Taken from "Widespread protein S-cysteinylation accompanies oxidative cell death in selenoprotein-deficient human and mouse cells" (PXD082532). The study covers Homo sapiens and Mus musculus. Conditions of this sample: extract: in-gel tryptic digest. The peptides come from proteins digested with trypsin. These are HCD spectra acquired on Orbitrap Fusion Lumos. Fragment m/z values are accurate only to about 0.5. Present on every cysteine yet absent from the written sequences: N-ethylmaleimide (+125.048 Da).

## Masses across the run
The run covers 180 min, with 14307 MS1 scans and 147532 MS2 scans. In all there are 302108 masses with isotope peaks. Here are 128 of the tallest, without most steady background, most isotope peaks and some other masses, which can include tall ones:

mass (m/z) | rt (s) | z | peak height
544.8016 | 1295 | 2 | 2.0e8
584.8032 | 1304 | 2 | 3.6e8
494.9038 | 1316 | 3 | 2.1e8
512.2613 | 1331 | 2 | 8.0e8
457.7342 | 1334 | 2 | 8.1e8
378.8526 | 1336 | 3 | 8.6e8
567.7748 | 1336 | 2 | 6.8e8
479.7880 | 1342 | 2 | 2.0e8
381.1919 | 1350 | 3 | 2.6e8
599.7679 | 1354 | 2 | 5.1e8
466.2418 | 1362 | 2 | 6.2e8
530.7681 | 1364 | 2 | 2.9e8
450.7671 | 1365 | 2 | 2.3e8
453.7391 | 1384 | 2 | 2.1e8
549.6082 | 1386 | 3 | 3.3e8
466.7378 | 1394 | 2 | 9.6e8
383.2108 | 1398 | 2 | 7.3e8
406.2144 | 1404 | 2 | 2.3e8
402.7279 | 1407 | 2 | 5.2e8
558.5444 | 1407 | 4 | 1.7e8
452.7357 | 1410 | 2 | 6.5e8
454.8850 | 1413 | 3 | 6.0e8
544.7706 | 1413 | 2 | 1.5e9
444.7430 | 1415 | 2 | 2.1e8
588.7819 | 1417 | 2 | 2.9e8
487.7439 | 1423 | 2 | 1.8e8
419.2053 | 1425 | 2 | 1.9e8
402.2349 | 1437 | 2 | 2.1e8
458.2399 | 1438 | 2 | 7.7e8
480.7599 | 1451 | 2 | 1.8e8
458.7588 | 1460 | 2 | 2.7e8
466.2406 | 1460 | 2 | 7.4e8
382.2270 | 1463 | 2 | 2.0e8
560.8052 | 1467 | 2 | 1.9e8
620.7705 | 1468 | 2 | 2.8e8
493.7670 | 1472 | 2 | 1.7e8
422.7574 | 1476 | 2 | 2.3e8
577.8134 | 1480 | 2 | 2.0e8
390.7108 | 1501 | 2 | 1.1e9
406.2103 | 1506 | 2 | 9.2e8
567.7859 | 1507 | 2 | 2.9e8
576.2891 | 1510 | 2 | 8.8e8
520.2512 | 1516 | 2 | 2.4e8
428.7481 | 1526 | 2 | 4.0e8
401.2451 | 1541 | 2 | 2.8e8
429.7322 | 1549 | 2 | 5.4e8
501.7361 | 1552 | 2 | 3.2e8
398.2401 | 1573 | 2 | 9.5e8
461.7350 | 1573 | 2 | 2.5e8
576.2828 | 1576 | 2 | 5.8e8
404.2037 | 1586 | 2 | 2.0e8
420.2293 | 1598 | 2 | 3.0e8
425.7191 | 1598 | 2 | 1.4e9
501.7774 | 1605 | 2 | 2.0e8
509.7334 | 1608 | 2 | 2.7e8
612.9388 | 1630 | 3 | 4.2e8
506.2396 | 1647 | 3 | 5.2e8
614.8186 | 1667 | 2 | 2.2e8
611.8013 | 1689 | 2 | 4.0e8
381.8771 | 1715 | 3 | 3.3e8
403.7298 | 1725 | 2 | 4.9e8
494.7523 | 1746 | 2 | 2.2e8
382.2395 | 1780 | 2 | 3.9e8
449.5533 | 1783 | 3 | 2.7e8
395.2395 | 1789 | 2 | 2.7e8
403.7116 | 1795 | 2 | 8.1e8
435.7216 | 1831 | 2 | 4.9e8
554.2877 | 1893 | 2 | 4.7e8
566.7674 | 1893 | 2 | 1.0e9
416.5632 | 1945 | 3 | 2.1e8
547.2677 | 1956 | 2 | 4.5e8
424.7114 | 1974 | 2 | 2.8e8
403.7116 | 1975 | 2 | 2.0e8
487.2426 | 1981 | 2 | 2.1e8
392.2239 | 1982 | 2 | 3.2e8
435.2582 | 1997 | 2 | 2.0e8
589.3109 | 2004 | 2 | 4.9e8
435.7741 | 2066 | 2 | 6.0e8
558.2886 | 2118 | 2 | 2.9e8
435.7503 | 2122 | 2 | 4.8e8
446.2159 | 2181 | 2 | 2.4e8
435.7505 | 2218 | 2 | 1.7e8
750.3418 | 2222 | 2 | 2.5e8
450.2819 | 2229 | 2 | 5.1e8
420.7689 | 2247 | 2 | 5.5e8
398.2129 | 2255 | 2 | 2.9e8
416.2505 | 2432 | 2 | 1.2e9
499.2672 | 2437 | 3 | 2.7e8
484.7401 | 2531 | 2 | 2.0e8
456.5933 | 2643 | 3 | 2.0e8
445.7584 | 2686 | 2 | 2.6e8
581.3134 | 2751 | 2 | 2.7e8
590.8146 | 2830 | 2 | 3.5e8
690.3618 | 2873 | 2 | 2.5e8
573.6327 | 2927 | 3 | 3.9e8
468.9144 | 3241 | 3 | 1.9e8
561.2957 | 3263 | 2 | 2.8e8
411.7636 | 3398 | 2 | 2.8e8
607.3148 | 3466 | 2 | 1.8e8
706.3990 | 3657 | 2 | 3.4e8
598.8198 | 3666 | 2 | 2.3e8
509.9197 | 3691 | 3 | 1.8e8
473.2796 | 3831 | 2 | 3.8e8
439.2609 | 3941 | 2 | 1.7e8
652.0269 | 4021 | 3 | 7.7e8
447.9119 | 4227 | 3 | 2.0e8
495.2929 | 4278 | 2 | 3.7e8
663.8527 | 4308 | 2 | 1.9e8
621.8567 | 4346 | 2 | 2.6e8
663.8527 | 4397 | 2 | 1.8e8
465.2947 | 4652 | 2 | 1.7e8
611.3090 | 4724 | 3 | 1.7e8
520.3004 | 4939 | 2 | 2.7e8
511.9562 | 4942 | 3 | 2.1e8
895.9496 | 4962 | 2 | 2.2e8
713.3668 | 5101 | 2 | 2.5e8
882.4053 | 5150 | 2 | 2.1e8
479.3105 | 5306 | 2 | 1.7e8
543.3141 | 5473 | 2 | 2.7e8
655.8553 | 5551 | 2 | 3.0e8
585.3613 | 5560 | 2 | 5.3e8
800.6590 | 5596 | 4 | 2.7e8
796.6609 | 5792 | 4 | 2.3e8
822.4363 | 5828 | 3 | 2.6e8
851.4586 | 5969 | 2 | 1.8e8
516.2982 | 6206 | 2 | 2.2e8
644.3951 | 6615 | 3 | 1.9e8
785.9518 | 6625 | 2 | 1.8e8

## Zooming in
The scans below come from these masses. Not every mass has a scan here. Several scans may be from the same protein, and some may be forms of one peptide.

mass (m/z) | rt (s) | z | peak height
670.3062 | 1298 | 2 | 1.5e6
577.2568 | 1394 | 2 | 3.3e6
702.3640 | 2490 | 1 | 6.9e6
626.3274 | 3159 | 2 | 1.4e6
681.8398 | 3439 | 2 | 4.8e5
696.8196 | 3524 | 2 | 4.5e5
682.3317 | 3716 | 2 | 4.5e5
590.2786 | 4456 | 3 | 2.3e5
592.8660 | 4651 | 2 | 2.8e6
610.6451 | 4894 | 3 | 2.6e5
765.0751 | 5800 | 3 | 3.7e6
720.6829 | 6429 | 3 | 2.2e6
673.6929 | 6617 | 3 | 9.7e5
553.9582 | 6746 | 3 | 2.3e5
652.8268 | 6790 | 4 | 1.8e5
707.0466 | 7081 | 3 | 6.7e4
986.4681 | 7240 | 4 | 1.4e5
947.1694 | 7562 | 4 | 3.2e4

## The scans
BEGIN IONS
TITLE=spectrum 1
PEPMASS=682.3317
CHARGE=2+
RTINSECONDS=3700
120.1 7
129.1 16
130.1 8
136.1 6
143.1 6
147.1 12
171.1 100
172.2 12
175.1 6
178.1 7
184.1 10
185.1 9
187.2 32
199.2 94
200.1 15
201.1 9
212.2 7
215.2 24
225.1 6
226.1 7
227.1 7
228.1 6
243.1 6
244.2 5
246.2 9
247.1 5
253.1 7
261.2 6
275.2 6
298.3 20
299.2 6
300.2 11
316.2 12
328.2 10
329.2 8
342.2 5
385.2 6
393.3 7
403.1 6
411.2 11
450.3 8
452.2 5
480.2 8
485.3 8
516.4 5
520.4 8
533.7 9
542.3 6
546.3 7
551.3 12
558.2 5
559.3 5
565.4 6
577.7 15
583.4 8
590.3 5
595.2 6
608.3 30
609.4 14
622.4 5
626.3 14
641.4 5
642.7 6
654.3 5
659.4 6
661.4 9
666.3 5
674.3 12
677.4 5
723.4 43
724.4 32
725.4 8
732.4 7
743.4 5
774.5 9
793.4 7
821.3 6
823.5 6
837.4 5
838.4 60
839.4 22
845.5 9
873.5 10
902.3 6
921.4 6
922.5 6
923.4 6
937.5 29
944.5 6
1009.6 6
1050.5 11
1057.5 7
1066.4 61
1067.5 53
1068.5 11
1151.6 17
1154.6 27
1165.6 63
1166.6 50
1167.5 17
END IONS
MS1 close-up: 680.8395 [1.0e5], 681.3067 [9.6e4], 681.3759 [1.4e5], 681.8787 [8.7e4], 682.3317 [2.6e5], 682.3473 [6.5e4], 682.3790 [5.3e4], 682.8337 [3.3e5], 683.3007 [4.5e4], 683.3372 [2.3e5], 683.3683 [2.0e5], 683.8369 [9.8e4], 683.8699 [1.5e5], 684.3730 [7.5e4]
Peptide: VVVCDN[+0.9840]GTGFVK
Reliability: confident
Annotation: a2 at 171.1, b2 at 199.2, y10 at 1165.6, y9 at 1066.4, y8 at 838.4, y10 iso1 at 1166.6, y7 at 723.4, y6 at 608.3, y8 iso1 at 839.4, b3 at 298.3, y1-H2O at 129.1, y6 iso1 at 609.4, y5 at 551.3, y1 at 147.1, y2 at 246.2, y9++ at 533.7, y4 at 450.3, y10++ at 583.4, Imm-F at 120.1, y3 at 393.3, y8-NH3 at 821.3, b5 at 641.4, y6-H2O at 590.3

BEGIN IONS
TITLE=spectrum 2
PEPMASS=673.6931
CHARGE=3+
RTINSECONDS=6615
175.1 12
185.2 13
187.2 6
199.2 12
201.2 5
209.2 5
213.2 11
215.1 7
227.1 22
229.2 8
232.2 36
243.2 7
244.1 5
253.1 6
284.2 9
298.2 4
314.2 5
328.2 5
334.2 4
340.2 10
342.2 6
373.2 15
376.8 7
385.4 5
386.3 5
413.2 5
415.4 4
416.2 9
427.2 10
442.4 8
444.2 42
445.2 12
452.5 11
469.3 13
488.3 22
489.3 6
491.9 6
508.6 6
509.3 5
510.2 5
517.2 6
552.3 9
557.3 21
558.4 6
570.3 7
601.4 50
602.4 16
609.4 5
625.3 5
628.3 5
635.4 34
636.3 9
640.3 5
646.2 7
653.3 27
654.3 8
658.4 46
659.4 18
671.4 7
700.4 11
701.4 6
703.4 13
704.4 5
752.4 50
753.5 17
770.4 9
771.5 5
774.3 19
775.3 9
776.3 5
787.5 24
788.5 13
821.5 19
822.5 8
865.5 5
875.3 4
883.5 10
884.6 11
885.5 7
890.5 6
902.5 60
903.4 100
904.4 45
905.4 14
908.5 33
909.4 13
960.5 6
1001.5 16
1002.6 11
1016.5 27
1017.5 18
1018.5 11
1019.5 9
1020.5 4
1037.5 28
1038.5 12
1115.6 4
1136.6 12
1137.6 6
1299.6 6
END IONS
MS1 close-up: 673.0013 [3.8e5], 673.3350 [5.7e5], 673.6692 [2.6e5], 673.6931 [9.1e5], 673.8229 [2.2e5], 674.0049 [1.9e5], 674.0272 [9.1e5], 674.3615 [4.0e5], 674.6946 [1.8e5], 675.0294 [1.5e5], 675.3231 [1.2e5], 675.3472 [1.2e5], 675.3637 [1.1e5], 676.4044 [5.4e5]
Peptide: [+42.0106]-LALETTVLVESYTLPDGR
Reliability: doubtful
Annotation: b7-H2O at 752.4, y6 at 658.4, y4 at 444.2, y2 at 232.2, y8 at 908.5, y9 at 1037.5, b6-H2O at 653.3, b2 at 227.1, y5 at 557.3, y7 at 821.5, y6 iso1 at 659.4, b7-H2O iso1 at 753.5, y8 iso1 at 909.4, b4 at 469.3, y1 at 175.1, y10 at 1136.6, y4 iso1 at 445.2, a2 at 199.2, y9 iso1 at 1038.5, y4-NH3 at 427.2, b8 at 883.5, b3 at 340.2, b7 at 770.4, b5-H2O at 552.3, b6-H2O iso1 at 654.3, y7 iso1 at 822.5, b5 at 570.3, y2-NH3 at 215.1, b6 at 671.4, y5 iso1 at 558.4, y8-H2O at 890.5, b9++ at 491.9, y10 iso1 at 1137.6, b2-H2O at 209.2, b7 iso1 at 771.5, y11++ at 625.3, y6-H2O at 640.3, b8-H2O at 865.5

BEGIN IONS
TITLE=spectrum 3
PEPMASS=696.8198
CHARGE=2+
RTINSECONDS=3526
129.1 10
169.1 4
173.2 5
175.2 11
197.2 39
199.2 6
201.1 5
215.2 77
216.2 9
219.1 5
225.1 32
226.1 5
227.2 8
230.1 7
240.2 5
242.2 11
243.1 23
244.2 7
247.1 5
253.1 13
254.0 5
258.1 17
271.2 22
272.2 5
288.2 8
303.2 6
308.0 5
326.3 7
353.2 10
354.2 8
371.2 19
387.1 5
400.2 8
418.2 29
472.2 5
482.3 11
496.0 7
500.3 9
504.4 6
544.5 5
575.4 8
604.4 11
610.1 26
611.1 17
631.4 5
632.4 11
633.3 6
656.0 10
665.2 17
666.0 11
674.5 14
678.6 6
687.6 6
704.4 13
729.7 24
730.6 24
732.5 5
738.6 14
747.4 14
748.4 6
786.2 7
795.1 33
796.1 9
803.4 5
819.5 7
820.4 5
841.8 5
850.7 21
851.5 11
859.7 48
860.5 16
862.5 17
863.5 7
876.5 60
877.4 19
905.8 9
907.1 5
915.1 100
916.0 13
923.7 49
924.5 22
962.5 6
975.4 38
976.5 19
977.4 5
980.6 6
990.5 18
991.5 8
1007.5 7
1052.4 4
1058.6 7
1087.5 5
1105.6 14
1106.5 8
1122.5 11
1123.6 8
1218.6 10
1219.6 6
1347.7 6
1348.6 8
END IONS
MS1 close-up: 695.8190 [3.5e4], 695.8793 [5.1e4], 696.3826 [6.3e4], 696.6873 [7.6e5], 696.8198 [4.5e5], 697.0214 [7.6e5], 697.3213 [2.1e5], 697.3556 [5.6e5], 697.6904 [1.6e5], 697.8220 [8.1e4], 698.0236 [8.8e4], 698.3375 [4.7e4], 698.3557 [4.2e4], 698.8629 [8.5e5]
Peptide: [+42.0106]-DLM[+15.9949]VGDEASELR
Reliability: leaning
Annotation: y8 at 876.5, y9 at 975.4, b3 at 418.2, a2 at 243.1, b2 at 271.2, b9 at 976.5, y8 iso1 at 877.4, b10 or y10-NH3 at 1105.6, y6 at 704.4, b2-H2O at 253.1, y10 at 1122.5, y1 at 175.2, b11 or y11-NH3 at 1218.6, b4-NH3 at 500.3, y2 at 288.2, y10 iso1 at 1123.6, y5 at 575.4, y7 at 819.5, y4 at 504.4, b9 iso1 at 977.4, b10-H2O at 1087.5, y7 iso1 at 820.4

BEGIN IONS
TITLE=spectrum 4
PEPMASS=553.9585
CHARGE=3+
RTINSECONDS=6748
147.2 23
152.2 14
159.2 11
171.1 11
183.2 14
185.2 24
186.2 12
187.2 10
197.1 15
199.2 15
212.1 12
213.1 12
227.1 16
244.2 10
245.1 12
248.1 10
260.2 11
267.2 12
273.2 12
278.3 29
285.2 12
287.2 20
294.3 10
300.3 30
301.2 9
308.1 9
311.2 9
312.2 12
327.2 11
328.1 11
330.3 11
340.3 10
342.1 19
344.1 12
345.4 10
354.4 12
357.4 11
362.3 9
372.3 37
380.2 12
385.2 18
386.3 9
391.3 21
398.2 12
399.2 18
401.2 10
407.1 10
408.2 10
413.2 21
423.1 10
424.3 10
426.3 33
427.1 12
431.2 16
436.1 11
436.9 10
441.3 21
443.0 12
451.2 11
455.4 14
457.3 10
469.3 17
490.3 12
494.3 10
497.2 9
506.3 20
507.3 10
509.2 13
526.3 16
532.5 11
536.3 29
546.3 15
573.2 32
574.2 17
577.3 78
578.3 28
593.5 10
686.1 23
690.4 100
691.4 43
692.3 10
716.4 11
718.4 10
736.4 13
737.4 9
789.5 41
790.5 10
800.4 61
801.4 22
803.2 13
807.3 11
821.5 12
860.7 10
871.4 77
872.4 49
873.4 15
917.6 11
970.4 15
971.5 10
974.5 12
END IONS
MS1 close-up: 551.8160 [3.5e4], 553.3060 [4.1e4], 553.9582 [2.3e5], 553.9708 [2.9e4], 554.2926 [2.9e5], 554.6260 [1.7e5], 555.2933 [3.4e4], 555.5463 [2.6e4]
Peptide: [+42.0106]-HM[+15.9949]VFLGGAVLADIMK
Reliability: fairly confident
Annotation: y6 at 690.4, y5 at 577.3, b8 at 871.4, b7 at 800.4, b8 iso1 at 872.4, y6 iso1 at 691.4, y7 at 789.5, b6++ at 372.3, b3 at 426.3, b4 at 573.2, y5 iso1 at 578.3, y1 at 147.2, b7 iso1 at 801.4, y3 at 391.3, y4 at 506.3, a3 at 398.2, y10 at 974.5, b3 iso1 at 427.1, y9 at 917.6, b2 at 327.2, y7 iso1 at 790.5, b3-H2O at 408.2

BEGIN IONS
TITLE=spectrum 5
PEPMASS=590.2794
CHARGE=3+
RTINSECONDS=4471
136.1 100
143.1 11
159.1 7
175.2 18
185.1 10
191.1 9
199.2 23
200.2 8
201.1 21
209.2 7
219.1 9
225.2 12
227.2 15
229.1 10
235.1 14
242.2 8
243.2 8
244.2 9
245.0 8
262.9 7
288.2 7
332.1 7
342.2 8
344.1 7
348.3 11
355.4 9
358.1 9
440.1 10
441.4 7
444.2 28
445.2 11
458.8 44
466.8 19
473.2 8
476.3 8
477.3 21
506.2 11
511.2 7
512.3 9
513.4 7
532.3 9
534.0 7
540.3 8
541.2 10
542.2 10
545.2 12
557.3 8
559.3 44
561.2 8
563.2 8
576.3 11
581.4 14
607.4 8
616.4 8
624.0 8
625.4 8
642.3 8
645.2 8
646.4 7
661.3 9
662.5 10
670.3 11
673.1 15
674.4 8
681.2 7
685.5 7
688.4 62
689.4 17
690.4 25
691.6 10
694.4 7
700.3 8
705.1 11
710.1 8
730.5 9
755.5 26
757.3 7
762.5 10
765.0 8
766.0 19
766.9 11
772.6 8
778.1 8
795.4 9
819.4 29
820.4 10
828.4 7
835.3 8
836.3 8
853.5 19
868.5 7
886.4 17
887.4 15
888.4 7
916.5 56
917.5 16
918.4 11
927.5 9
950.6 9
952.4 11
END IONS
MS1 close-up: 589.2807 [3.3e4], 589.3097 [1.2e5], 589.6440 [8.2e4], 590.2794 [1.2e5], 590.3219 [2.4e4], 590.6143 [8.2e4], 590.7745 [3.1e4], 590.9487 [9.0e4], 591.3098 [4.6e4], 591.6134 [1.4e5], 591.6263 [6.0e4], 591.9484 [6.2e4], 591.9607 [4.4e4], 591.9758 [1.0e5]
Peptide: SM[+15.9949]LEVNYPMEN[+0.9840]GIVR
Reliability: fairly confident
Annotation: Imm-Y at 136.1, y6 at 688.4, y8 at 916.5, y5 at 559.3, y8++ at 458.8, y7 at 819.4, y4 at 444.2, b6 at 690.4, b4 at 477.3, b7 at 853.5, y1 at 175.2, y6 iso1 at 689.4, y8 iso1 at 917.5, b2 at 235.1, b5 at 576.3, y4 iso1 at 445.2, b3 at 348.3, y7 iso1 at 820.4, b9++ or y5-H2O at 541.2, b6 iso1 at 691.6, y9++ at 540.3

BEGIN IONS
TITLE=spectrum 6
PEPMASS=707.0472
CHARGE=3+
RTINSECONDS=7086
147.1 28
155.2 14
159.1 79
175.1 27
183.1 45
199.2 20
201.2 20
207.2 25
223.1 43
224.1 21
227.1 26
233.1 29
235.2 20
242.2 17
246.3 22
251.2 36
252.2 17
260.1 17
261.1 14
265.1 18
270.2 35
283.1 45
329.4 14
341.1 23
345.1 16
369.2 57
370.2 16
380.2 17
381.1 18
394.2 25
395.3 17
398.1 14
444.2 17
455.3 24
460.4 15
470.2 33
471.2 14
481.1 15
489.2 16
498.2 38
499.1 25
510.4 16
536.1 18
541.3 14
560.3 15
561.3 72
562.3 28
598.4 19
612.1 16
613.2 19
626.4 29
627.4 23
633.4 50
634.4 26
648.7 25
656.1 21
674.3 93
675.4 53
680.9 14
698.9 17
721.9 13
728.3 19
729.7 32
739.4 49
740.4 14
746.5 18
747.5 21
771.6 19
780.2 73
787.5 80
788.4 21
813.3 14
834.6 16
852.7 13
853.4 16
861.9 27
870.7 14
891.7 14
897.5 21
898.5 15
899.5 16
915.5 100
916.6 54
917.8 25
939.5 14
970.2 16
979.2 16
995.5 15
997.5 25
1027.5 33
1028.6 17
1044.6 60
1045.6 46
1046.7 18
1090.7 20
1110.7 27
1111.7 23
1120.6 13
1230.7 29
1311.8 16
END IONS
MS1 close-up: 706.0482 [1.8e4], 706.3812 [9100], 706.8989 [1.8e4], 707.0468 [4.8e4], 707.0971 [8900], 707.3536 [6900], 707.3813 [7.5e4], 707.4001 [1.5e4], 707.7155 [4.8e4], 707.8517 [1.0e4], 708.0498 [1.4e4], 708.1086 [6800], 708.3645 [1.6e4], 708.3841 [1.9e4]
Peptide: YSFYTFSLLNHLPYLIK
Reliability: leaning
Other possibilities: YSFYTFSLLNHLPYIIK (doubtful)
Annotation, taking the likeliest candidate: y13++ at 780.2, b4 at 561.3, y5 at 633.4, a2 at 223.1, b2 at 251.2, y12++ at 729.7, b2-H2O at 233.1, b4 iso1 at 562.3, y1 at 147.1, y14++ at 861.9, y9 at 1110.7, y5 iso1 at 634.4, y8 at 997.5, y9 iso1 at 1111.7, y11++ at 656.1, y6 at 746.5, y2 at 260.1, y2-H2O at 242.2, b3-H2O at 380.2, b3 at 398.1

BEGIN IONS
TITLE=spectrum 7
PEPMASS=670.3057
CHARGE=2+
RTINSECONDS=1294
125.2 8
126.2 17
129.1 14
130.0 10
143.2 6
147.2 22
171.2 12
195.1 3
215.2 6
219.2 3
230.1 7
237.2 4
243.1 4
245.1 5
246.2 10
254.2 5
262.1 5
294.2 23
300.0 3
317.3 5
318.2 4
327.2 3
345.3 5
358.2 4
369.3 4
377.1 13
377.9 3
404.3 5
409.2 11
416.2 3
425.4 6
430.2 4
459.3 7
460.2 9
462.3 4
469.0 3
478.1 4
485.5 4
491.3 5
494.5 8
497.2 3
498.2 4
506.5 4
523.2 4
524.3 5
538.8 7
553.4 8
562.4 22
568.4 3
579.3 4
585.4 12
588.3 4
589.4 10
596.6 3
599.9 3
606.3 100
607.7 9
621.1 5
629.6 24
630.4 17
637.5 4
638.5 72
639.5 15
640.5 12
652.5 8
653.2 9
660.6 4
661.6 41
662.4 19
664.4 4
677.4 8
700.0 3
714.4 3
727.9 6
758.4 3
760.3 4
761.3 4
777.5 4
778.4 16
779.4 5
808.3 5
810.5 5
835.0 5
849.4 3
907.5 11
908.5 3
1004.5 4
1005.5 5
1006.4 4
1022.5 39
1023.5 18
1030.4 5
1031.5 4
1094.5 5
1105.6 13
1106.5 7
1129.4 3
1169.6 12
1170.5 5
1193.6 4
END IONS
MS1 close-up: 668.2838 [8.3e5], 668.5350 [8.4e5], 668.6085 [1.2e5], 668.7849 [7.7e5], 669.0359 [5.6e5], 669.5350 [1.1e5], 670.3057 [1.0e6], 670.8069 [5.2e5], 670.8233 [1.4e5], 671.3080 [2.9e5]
Peptide: [+42.0106]-KM[+15.9949]DETDASSAVK
Reliability: fairly confident
Annotation: parent-H2O++ at 661.6, y10 at 1022.5, y1 at 147.2, y6 at 562.4, b9 at 1023.5, y8 at 778.4, y1-H2O at 129.1, y11++ at 585.4, b1 at 171.2, y11 at 1169.6, y9 at 907.5, y2 at 246.2, y7 at 677.4, a1 at 143.2, y3 at 317.3, y8 iso1 at 779.4, y5 at 491.3, y11 iso1 at 1170.5, y4 at 404.3, b10 at 1094.5, y10-H2O at 1004.5, b11 at 1193.6, b2 at 318.2, b6-H2O at 760.3, b3-NH3 at 416.2, b7 at 849.4

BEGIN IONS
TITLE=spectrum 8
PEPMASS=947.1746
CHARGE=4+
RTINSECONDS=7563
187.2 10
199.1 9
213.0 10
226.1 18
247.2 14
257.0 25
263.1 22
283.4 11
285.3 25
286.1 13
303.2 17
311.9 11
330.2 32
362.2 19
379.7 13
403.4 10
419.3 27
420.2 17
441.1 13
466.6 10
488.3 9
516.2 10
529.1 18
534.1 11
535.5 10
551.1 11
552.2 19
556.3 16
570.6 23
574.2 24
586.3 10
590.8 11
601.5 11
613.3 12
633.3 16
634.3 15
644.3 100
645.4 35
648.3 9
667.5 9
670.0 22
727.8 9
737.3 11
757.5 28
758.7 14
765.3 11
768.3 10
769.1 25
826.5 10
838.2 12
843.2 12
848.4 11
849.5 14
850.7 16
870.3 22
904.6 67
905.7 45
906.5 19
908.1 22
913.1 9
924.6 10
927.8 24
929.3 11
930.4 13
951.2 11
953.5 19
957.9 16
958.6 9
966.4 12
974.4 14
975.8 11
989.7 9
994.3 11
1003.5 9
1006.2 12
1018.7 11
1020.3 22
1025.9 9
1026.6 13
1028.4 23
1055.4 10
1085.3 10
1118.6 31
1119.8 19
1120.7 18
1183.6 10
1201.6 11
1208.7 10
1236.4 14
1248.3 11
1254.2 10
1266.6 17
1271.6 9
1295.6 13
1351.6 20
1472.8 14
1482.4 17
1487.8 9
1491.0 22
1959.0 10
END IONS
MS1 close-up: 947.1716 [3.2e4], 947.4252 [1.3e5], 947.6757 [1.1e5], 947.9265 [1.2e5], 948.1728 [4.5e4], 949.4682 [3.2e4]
Peptide: CTEDMTEDELREFFSQYGDVM[+15.9949]DVFIPKPFR
Reliability: confident
Annotation: y5 at 644.3, y7 at 904.6, y7 iso1 at 905.7, y5 iso1 at 645.4, b2 at 330.2, y9 at 1118.6, y6 at 757.5, y3 at 419.3, y13++ at 769.1, b4 at 574.2, y24++ at 1491.0, y9 iso1 at 1119.8, b4-H2O at 556.3, y16++ at 957.9, y6 iso1 at 758.7, y18+++ at 737.3, y8 at 1003.5, y22+++ at 913.1

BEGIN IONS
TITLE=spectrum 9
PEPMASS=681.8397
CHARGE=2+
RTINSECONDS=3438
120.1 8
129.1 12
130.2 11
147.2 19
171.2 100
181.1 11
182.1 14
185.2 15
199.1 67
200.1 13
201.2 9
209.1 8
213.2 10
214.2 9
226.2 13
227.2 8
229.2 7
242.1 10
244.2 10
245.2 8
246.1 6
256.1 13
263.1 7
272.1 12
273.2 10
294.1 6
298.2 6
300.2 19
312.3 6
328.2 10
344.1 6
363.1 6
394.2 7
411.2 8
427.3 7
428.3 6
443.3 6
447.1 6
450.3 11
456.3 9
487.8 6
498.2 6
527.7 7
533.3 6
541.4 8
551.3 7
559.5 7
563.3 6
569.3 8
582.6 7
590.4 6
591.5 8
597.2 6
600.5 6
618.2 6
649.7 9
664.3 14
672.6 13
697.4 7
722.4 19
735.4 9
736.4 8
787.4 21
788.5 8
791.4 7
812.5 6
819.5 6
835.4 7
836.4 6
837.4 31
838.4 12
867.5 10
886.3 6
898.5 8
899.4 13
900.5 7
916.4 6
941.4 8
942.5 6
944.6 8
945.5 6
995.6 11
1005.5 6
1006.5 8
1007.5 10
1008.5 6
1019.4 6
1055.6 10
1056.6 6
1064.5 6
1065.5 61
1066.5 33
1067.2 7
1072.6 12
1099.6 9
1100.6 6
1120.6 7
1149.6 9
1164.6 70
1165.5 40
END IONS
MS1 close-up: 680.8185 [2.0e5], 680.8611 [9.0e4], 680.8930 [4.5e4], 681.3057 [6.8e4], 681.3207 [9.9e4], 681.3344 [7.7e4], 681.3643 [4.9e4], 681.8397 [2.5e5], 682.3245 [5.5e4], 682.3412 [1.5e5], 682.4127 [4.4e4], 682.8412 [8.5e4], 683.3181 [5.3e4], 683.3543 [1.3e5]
Against scan 1, this peptide measures about 0.98 Da lighter. Shared peaks include that scan's b2, b3, y1, y4 and y5.
Peptide: VVVCDNGTGFVK
Reliability: confident
Annotation: a2 at 171.2, y10 at 1164.6, b2 at 199.1, y9 at 1065.5, y10 iso1 at 1165.5, y9 iso1 at 1066.5, y8 at 837.4, y7 at 722.4, y1 at 147.2, y1-H2O at 129.1, y8 iso1 at 838.4, y4 at 450.3, b2-H2O at 181.1, Imm-F at 120.1, y5 at 551.3, y2-NH3 at 229.2, b3 at 298.2, a4 at 498.2, y8-H2O at 819.5, b7 at 812.5, y6-H2O at 590.4

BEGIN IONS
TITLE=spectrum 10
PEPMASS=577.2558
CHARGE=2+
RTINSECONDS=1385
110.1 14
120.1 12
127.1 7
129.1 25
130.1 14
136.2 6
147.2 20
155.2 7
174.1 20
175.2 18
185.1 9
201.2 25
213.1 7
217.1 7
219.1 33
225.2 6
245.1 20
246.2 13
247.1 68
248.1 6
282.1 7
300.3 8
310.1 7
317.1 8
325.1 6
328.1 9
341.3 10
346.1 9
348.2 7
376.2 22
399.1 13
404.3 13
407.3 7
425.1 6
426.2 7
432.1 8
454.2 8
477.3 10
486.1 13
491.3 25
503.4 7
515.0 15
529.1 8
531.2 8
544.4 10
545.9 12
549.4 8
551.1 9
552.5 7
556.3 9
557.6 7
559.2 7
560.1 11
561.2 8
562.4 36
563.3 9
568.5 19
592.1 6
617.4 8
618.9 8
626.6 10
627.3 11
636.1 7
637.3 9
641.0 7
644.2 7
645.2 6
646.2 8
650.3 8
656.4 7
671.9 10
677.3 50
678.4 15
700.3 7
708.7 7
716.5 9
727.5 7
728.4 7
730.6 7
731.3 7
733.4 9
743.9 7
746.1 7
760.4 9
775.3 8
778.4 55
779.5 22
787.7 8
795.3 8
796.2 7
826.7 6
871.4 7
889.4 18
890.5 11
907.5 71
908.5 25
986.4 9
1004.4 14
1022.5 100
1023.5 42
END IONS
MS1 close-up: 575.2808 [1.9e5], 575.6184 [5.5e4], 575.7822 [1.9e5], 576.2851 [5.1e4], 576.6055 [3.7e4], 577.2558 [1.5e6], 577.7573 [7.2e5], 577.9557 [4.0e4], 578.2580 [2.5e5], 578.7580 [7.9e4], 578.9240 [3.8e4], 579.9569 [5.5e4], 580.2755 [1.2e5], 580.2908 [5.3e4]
Relative to scan 7, the neutral mass is about 186.10 Da lighter. Recurring here: scan 7's y2, y4, y5, y6, y7, y8, y9 and y10.
Peptide: MDETDASSAVK
Reliability: confident
Annotation: y10 at 1022.5, y9 at 907.5, b2 at 247.1, y8 at 778.4, y7 at 677.3, y10 iso1 at 1023.5, y6 at 562.4, a2 at 219.1, y5 at 491.3, y1-H2O at 129.1, b3 at 376.2, y8 iso1 at 779.5, y1 at 147.2, parent-H2O++ at 568.5, y9-H2O at 889.4, y7 iso1 at 678.4, y10-H2O at 1004.4, y2 at 246.2, y4 at 404.3, y9-H2O iso1 at 890.5, b4 at 477.3, y8-H2O at 760.4, y6 iso1 at 563.3, y9++ at 454.2, a3 at 348.2, b5 at 592.1

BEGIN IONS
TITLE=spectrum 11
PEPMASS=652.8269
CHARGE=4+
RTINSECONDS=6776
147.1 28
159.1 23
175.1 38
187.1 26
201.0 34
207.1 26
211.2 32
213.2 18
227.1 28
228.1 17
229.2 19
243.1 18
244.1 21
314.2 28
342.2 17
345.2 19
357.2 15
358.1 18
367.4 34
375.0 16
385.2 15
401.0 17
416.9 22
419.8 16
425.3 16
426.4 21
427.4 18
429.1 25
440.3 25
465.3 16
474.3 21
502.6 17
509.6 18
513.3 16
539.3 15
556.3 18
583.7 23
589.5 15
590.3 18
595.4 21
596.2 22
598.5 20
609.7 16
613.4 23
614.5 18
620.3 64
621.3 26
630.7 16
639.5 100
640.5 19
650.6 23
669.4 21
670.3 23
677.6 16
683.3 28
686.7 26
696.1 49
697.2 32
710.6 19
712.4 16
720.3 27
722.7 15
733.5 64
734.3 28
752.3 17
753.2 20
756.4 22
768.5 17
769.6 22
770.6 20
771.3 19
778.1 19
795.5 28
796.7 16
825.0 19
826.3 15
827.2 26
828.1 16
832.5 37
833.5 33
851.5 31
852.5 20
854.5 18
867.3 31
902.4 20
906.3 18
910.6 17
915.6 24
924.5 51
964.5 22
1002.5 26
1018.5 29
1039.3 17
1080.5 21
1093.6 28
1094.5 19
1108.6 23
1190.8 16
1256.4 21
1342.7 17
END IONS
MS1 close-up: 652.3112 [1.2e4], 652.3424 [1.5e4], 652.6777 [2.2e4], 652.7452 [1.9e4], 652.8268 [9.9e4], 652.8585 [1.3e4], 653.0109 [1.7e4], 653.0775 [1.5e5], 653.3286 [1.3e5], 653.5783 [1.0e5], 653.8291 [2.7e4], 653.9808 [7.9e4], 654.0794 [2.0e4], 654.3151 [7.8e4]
Peptide: TTEQDLKEYFSTFGEVLM[+15.9949]VQVK
Reliability: confident
Annotation: y5 at 620.3, y6 at 733.5, a2 at 175.1, y7 at 832.5, y6++ at 367.4, y9 at 1018.5, b3-H2O at 314.2, y1 at 147.1, y6 iso1 at 734.3, y5 iso1 at 621.3, b9 at 1108.6, y7++ at 416.9, a9 at 1080.5, y12++ at 677.6

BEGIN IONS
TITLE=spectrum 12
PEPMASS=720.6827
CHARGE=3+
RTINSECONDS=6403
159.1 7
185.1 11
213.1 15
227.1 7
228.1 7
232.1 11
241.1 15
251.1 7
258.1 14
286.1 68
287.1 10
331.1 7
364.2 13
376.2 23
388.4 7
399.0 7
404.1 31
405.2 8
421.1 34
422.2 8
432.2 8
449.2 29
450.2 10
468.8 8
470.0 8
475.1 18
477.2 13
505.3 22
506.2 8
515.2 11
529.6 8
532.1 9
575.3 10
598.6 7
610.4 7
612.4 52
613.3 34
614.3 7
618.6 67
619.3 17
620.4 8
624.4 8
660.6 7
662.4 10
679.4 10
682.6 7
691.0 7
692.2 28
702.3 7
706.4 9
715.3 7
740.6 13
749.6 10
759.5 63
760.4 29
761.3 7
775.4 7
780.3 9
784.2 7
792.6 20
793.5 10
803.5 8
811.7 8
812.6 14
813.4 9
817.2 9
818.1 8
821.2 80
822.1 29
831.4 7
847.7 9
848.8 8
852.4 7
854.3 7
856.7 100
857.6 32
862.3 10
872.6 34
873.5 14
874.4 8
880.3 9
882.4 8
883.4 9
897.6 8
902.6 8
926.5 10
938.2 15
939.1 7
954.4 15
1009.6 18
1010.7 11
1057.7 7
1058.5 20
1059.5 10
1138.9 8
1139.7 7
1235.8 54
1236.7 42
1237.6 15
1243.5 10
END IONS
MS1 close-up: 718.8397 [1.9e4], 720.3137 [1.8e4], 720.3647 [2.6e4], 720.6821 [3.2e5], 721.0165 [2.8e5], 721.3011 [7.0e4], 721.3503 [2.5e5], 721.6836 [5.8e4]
Peptide: CGYAGSNFPEHIFPALVGR
Reliability: confident
Annotation: y16++ at 856.7, y15++ at 821.2, b2 at 286.1, y11++ at 618.6, y7 at 759.5, y11 at 1235.8, y6 at 612.4, y11 iso1 at 1236.7, y8 at 872.6, a3 at 421.1, y7 iso1 at 760.4, b3 at 449.2, y9++ at 505.3, y14++ at 792.6, y9 at 1009.6, y17++ at 938.2, y8 iso1 at 873.5, a2 at 258.1, y5 at 515.2, y9 iso1 at 1010.7, y2 at 232.1, b3 iso1 at 450.2, y3 at 331.1

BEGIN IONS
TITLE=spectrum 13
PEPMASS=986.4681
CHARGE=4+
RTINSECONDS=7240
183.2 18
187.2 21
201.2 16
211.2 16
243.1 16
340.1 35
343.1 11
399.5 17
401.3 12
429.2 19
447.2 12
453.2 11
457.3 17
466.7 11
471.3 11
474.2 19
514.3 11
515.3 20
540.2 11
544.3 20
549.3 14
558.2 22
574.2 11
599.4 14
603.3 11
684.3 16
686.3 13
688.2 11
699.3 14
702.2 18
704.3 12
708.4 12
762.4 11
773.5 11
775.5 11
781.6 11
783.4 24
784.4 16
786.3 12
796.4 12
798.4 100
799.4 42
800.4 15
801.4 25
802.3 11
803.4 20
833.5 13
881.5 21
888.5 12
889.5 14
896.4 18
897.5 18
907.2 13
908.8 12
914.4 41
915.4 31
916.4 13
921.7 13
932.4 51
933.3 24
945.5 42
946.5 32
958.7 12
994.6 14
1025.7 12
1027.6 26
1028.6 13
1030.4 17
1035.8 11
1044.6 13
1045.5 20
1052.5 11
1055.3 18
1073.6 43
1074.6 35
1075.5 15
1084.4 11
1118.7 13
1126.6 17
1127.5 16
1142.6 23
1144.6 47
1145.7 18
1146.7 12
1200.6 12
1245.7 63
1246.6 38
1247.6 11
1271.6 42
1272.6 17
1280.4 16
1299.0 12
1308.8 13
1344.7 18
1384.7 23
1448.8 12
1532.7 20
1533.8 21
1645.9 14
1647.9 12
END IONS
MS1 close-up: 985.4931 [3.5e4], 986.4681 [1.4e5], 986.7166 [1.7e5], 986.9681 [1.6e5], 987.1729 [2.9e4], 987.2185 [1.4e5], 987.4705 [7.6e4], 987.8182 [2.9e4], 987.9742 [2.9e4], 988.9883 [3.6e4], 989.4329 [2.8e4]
Peptide: VTEDENDEPIEIPSEDDGTVLLSTVTAQFPGACGLR
Reliability: fairly confident
Annotation: y7 at 798.4, y11 at 1245.7, b8 at 932.4, y10 at 1144.6, y9 at 1073.6, y7 iso1 at 799.4, b11 at 1271.6, y8 at 945.5, b8-H2O at 914.4, y11 iso1 at 1246.6, y9 iso1 at 1074.6, y8 iso1 at 946.5, b8 iso1 at 933.3, b10 at 1142.6, b12 at 1384.7, y14 iso1 at 1533.8, y14 at 1532.7, b7 at 803.4, y12 at 1344.7, b2-H2O at 183.2, y10 iso1 at 1145.7, b11 iso1 at 1272.6, y10-H2O at 1126.6, y24++ at 1280.4, b2 at 201.2, y15 at 1645.9, b7-NH3 at 786.3, b6 at 688.2, b5 at 574.2

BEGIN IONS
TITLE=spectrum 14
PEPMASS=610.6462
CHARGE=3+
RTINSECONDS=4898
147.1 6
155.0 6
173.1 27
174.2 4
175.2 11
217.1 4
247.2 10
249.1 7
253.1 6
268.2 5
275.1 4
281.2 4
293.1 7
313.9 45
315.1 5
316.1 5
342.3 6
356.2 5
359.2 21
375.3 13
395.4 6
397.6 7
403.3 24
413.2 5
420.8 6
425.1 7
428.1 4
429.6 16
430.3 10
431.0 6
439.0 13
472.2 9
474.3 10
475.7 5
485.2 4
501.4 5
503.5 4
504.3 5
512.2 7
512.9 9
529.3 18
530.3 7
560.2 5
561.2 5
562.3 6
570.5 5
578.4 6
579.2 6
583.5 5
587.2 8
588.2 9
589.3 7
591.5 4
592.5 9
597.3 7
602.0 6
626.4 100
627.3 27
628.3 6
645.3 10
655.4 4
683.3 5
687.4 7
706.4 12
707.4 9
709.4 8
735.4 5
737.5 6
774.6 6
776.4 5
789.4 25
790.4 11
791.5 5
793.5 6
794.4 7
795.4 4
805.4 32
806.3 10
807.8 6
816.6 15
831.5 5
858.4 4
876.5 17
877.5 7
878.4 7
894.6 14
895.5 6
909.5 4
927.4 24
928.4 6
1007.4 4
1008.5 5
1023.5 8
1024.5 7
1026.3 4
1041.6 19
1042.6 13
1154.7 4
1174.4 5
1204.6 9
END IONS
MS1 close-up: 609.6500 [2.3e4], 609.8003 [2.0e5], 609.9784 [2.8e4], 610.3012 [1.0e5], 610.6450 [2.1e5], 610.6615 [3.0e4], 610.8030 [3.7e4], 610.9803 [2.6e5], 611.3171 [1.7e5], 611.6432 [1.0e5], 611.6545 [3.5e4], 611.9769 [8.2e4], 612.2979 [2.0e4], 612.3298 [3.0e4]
Peptide: [+42.0106]-HIVLSGGSTM[+15.9949]YPGLPSR
Reliability: leaning
Annotation: y6 at 626.4, y6++ at 313.9, y6 iso1 at 627.3, y7 at 789.4, y3 at 359.2, b10 at 1041.6, y5 at 529.3, b9-H2O at 876.5, b9 at 894.6, b9-H2O++ at 439.0, b10 iso1 at 1042.6, b7 at 706.4, y1 at 175.2, y7 iso1 at 790.4, y4 at 472.2, b5 at 592.5, b11 at 1204.6, b10-H2O at 1023.5, y5 iso1 at 530.3, b9-H2O iso1 at 877.5, b9 iso1 at 895.5, b8 at 793.5

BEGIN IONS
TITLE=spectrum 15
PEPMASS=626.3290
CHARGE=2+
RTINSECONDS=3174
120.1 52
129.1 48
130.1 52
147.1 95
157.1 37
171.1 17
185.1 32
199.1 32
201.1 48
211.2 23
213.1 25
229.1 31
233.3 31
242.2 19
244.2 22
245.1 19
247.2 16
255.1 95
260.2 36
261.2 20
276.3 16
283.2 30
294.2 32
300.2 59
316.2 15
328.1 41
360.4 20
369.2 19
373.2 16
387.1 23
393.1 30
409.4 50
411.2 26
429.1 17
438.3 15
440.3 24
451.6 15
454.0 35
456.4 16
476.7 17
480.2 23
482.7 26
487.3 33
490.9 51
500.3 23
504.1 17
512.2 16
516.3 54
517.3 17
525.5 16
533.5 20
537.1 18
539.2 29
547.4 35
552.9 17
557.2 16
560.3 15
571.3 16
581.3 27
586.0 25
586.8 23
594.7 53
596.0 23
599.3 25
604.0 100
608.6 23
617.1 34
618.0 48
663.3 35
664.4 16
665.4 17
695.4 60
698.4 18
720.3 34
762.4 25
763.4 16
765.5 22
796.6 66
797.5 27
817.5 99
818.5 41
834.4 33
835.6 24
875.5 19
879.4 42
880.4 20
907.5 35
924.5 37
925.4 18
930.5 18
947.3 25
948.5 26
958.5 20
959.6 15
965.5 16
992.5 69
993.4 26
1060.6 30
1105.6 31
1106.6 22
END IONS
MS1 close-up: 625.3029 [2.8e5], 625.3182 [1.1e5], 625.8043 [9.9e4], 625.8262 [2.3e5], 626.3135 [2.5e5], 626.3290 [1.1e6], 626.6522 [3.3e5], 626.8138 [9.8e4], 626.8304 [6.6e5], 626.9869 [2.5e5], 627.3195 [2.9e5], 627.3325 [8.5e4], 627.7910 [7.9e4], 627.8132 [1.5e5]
Peptide: CVQTAHNILK
Reliability: confident
Annotation: y1 at 147.1, b8 at 992.5, y7 at 796.6, y6 at 695.4, a2 at 300.2, y1-H2O at 129.1, a1 at 201.1, b7 at 879.4, b2 at 328.1, y8 at 924.5, y2 at 260.2, parent-H2O++ at 617.1, y4 at 487.3, b9 at 1105.6, b4-H2O at 539.2, y7 iso1 at 797.5, b8 iso1 at 993.4, b9 iso1 at 1106.6, b7 iso1 at 880.4, y2-H2O at 242.2, y8 iso1 at 925.4, y3 at 373.2, b4 at 557.2

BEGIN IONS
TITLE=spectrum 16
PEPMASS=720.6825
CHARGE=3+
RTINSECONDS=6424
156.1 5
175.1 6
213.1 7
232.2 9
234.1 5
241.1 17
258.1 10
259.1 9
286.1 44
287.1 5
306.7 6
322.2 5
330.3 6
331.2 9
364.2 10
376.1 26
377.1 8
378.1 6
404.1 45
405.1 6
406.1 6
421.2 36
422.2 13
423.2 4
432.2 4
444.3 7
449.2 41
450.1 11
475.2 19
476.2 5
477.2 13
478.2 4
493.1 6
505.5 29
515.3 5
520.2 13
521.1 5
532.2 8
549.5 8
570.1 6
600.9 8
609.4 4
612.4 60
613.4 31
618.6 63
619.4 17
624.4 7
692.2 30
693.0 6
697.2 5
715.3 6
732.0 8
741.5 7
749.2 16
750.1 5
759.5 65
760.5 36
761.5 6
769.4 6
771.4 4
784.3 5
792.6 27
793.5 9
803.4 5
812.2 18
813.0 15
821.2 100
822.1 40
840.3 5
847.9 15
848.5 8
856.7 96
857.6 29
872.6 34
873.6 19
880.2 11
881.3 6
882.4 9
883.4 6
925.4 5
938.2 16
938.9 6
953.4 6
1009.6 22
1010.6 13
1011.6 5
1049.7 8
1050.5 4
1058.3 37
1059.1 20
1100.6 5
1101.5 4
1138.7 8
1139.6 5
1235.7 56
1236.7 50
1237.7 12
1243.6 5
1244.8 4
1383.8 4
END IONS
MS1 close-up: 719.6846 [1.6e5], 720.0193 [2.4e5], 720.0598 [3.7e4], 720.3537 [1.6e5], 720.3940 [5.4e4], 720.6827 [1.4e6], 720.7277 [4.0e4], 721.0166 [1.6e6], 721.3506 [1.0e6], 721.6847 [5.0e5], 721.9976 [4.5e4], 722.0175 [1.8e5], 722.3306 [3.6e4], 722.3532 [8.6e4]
Same precursor as scan 12 and at about the same time. Recurring here: that scan's y9, y9++, y11, y11++, y14++, y15++, y16++ and y17++.
Peptide: CGYAGSNFPEHIFPALVGR
Reliability: confident
Annotation: y15++ at 821.2, y16++ at 856.7, y7 at 759.5, y11++ at 618.6, y6 at 612.4, y11 at 1235.7, y11 iso1 at 1236.7, b2 at 286.1, b3 at 449.2, y7 iso1 at 760.5, a3 at 421.2, y8 at 872.6, y6 iso1 at 613.4, y12++ at 692.2, y9++ at 505.5, y14++ at 792.6, y9 at 1009.6, y8 iso1 at 873.6, y15-H2O++ at 812.2, y13++ at 749.2, y17++ at 938.2, b4 at 520.2, y9 iso1 at 1010.6, b3 iso1 at 450.1, a2 at 258.1, y3 at 331.2, y2 at 232.2, y10 at 1138.7, y4 at 444.3, y7-H2O at 741.5, y6++ at 306.7, y1 at 175.1, b8 at 925.4, y10 iso1 at 1139.6, b4 iso1 at 521.1, y5 at 515.3, y11-H2O++ at 609.4

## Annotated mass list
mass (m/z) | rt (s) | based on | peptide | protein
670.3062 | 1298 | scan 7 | [+42.0106]-KM[+15.9949]DETDASSAVK | TARDBP
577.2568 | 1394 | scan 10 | MDETDASSAVK | TARDBP
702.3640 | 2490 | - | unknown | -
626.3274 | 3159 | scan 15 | CVQTAHNILK | UBASH3B
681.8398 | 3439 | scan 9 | VVVCDNGTGFVK | ACTR2
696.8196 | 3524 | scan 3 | [+42.0106]-DLM[+15.9949]VGDEASELR (uncertain) | ACTR2, if the peptide is right
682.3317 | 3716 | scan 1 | VVVCDN[+0.9840]GTGFVK | ACTR2
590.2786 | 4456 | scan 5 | SM[+15.9949]LEVNYPMEN[+0.9840]GIVR | ACTR2
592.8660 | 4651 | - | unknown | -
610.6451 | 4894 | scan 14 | [+42.0106]-HIVLSGGSTM[+15.9949]YPGLPSR (uncertain) | ACTR2, if the peptide is right
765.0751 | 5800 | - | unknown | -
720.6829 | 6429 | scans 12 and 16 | CGYAGSNFPEHIFPALVGR | ACTR2
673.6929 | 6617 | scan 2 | [+42.0106]-LALETTVLVESYTLPDGR (only a guess) | ACTR2, if the peptide is right
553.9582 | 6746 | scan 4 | [+42.0106]-HM[+15.9949]VFLGGAVLADIMK | ACTR2
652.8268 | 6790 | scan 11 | TTEQDLKEYFSTFGEVLM[+15.9949]VQVK | TARDBP
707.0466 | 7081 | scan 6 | YSFYTFSLLNHLPYLIK (I or L uncertain) | HACD2
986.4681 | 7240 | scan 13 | VTEDENDEPIEIPSEDDGTVLLSTVTAQFPGACGLR | TARDBP
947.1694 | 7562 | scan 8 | CTEDMTEDELREFFSQYGDVM[+15.9949]DVFIPKPFR | TARDBP

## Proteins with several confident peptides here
- Scans 1, 4, 5, 9, 12 and 16: 4 peptides of Actin-related protein 2 (ACTR2, P61160, Homo sapiens). These scans cover residues 8-38, 66-80 and 352-366 of its 394 residues. Scans 2, 3 and 14 may belong here too.
- Scans 7, 8, 10, 11 and 13: 5 peptides of TAR DNA-binding protein 43 (TARDBP, Q13148, Homo sapiens). These scans cover residues 7-42, 84-95, 115-136 and 198-227 of its 414 residues.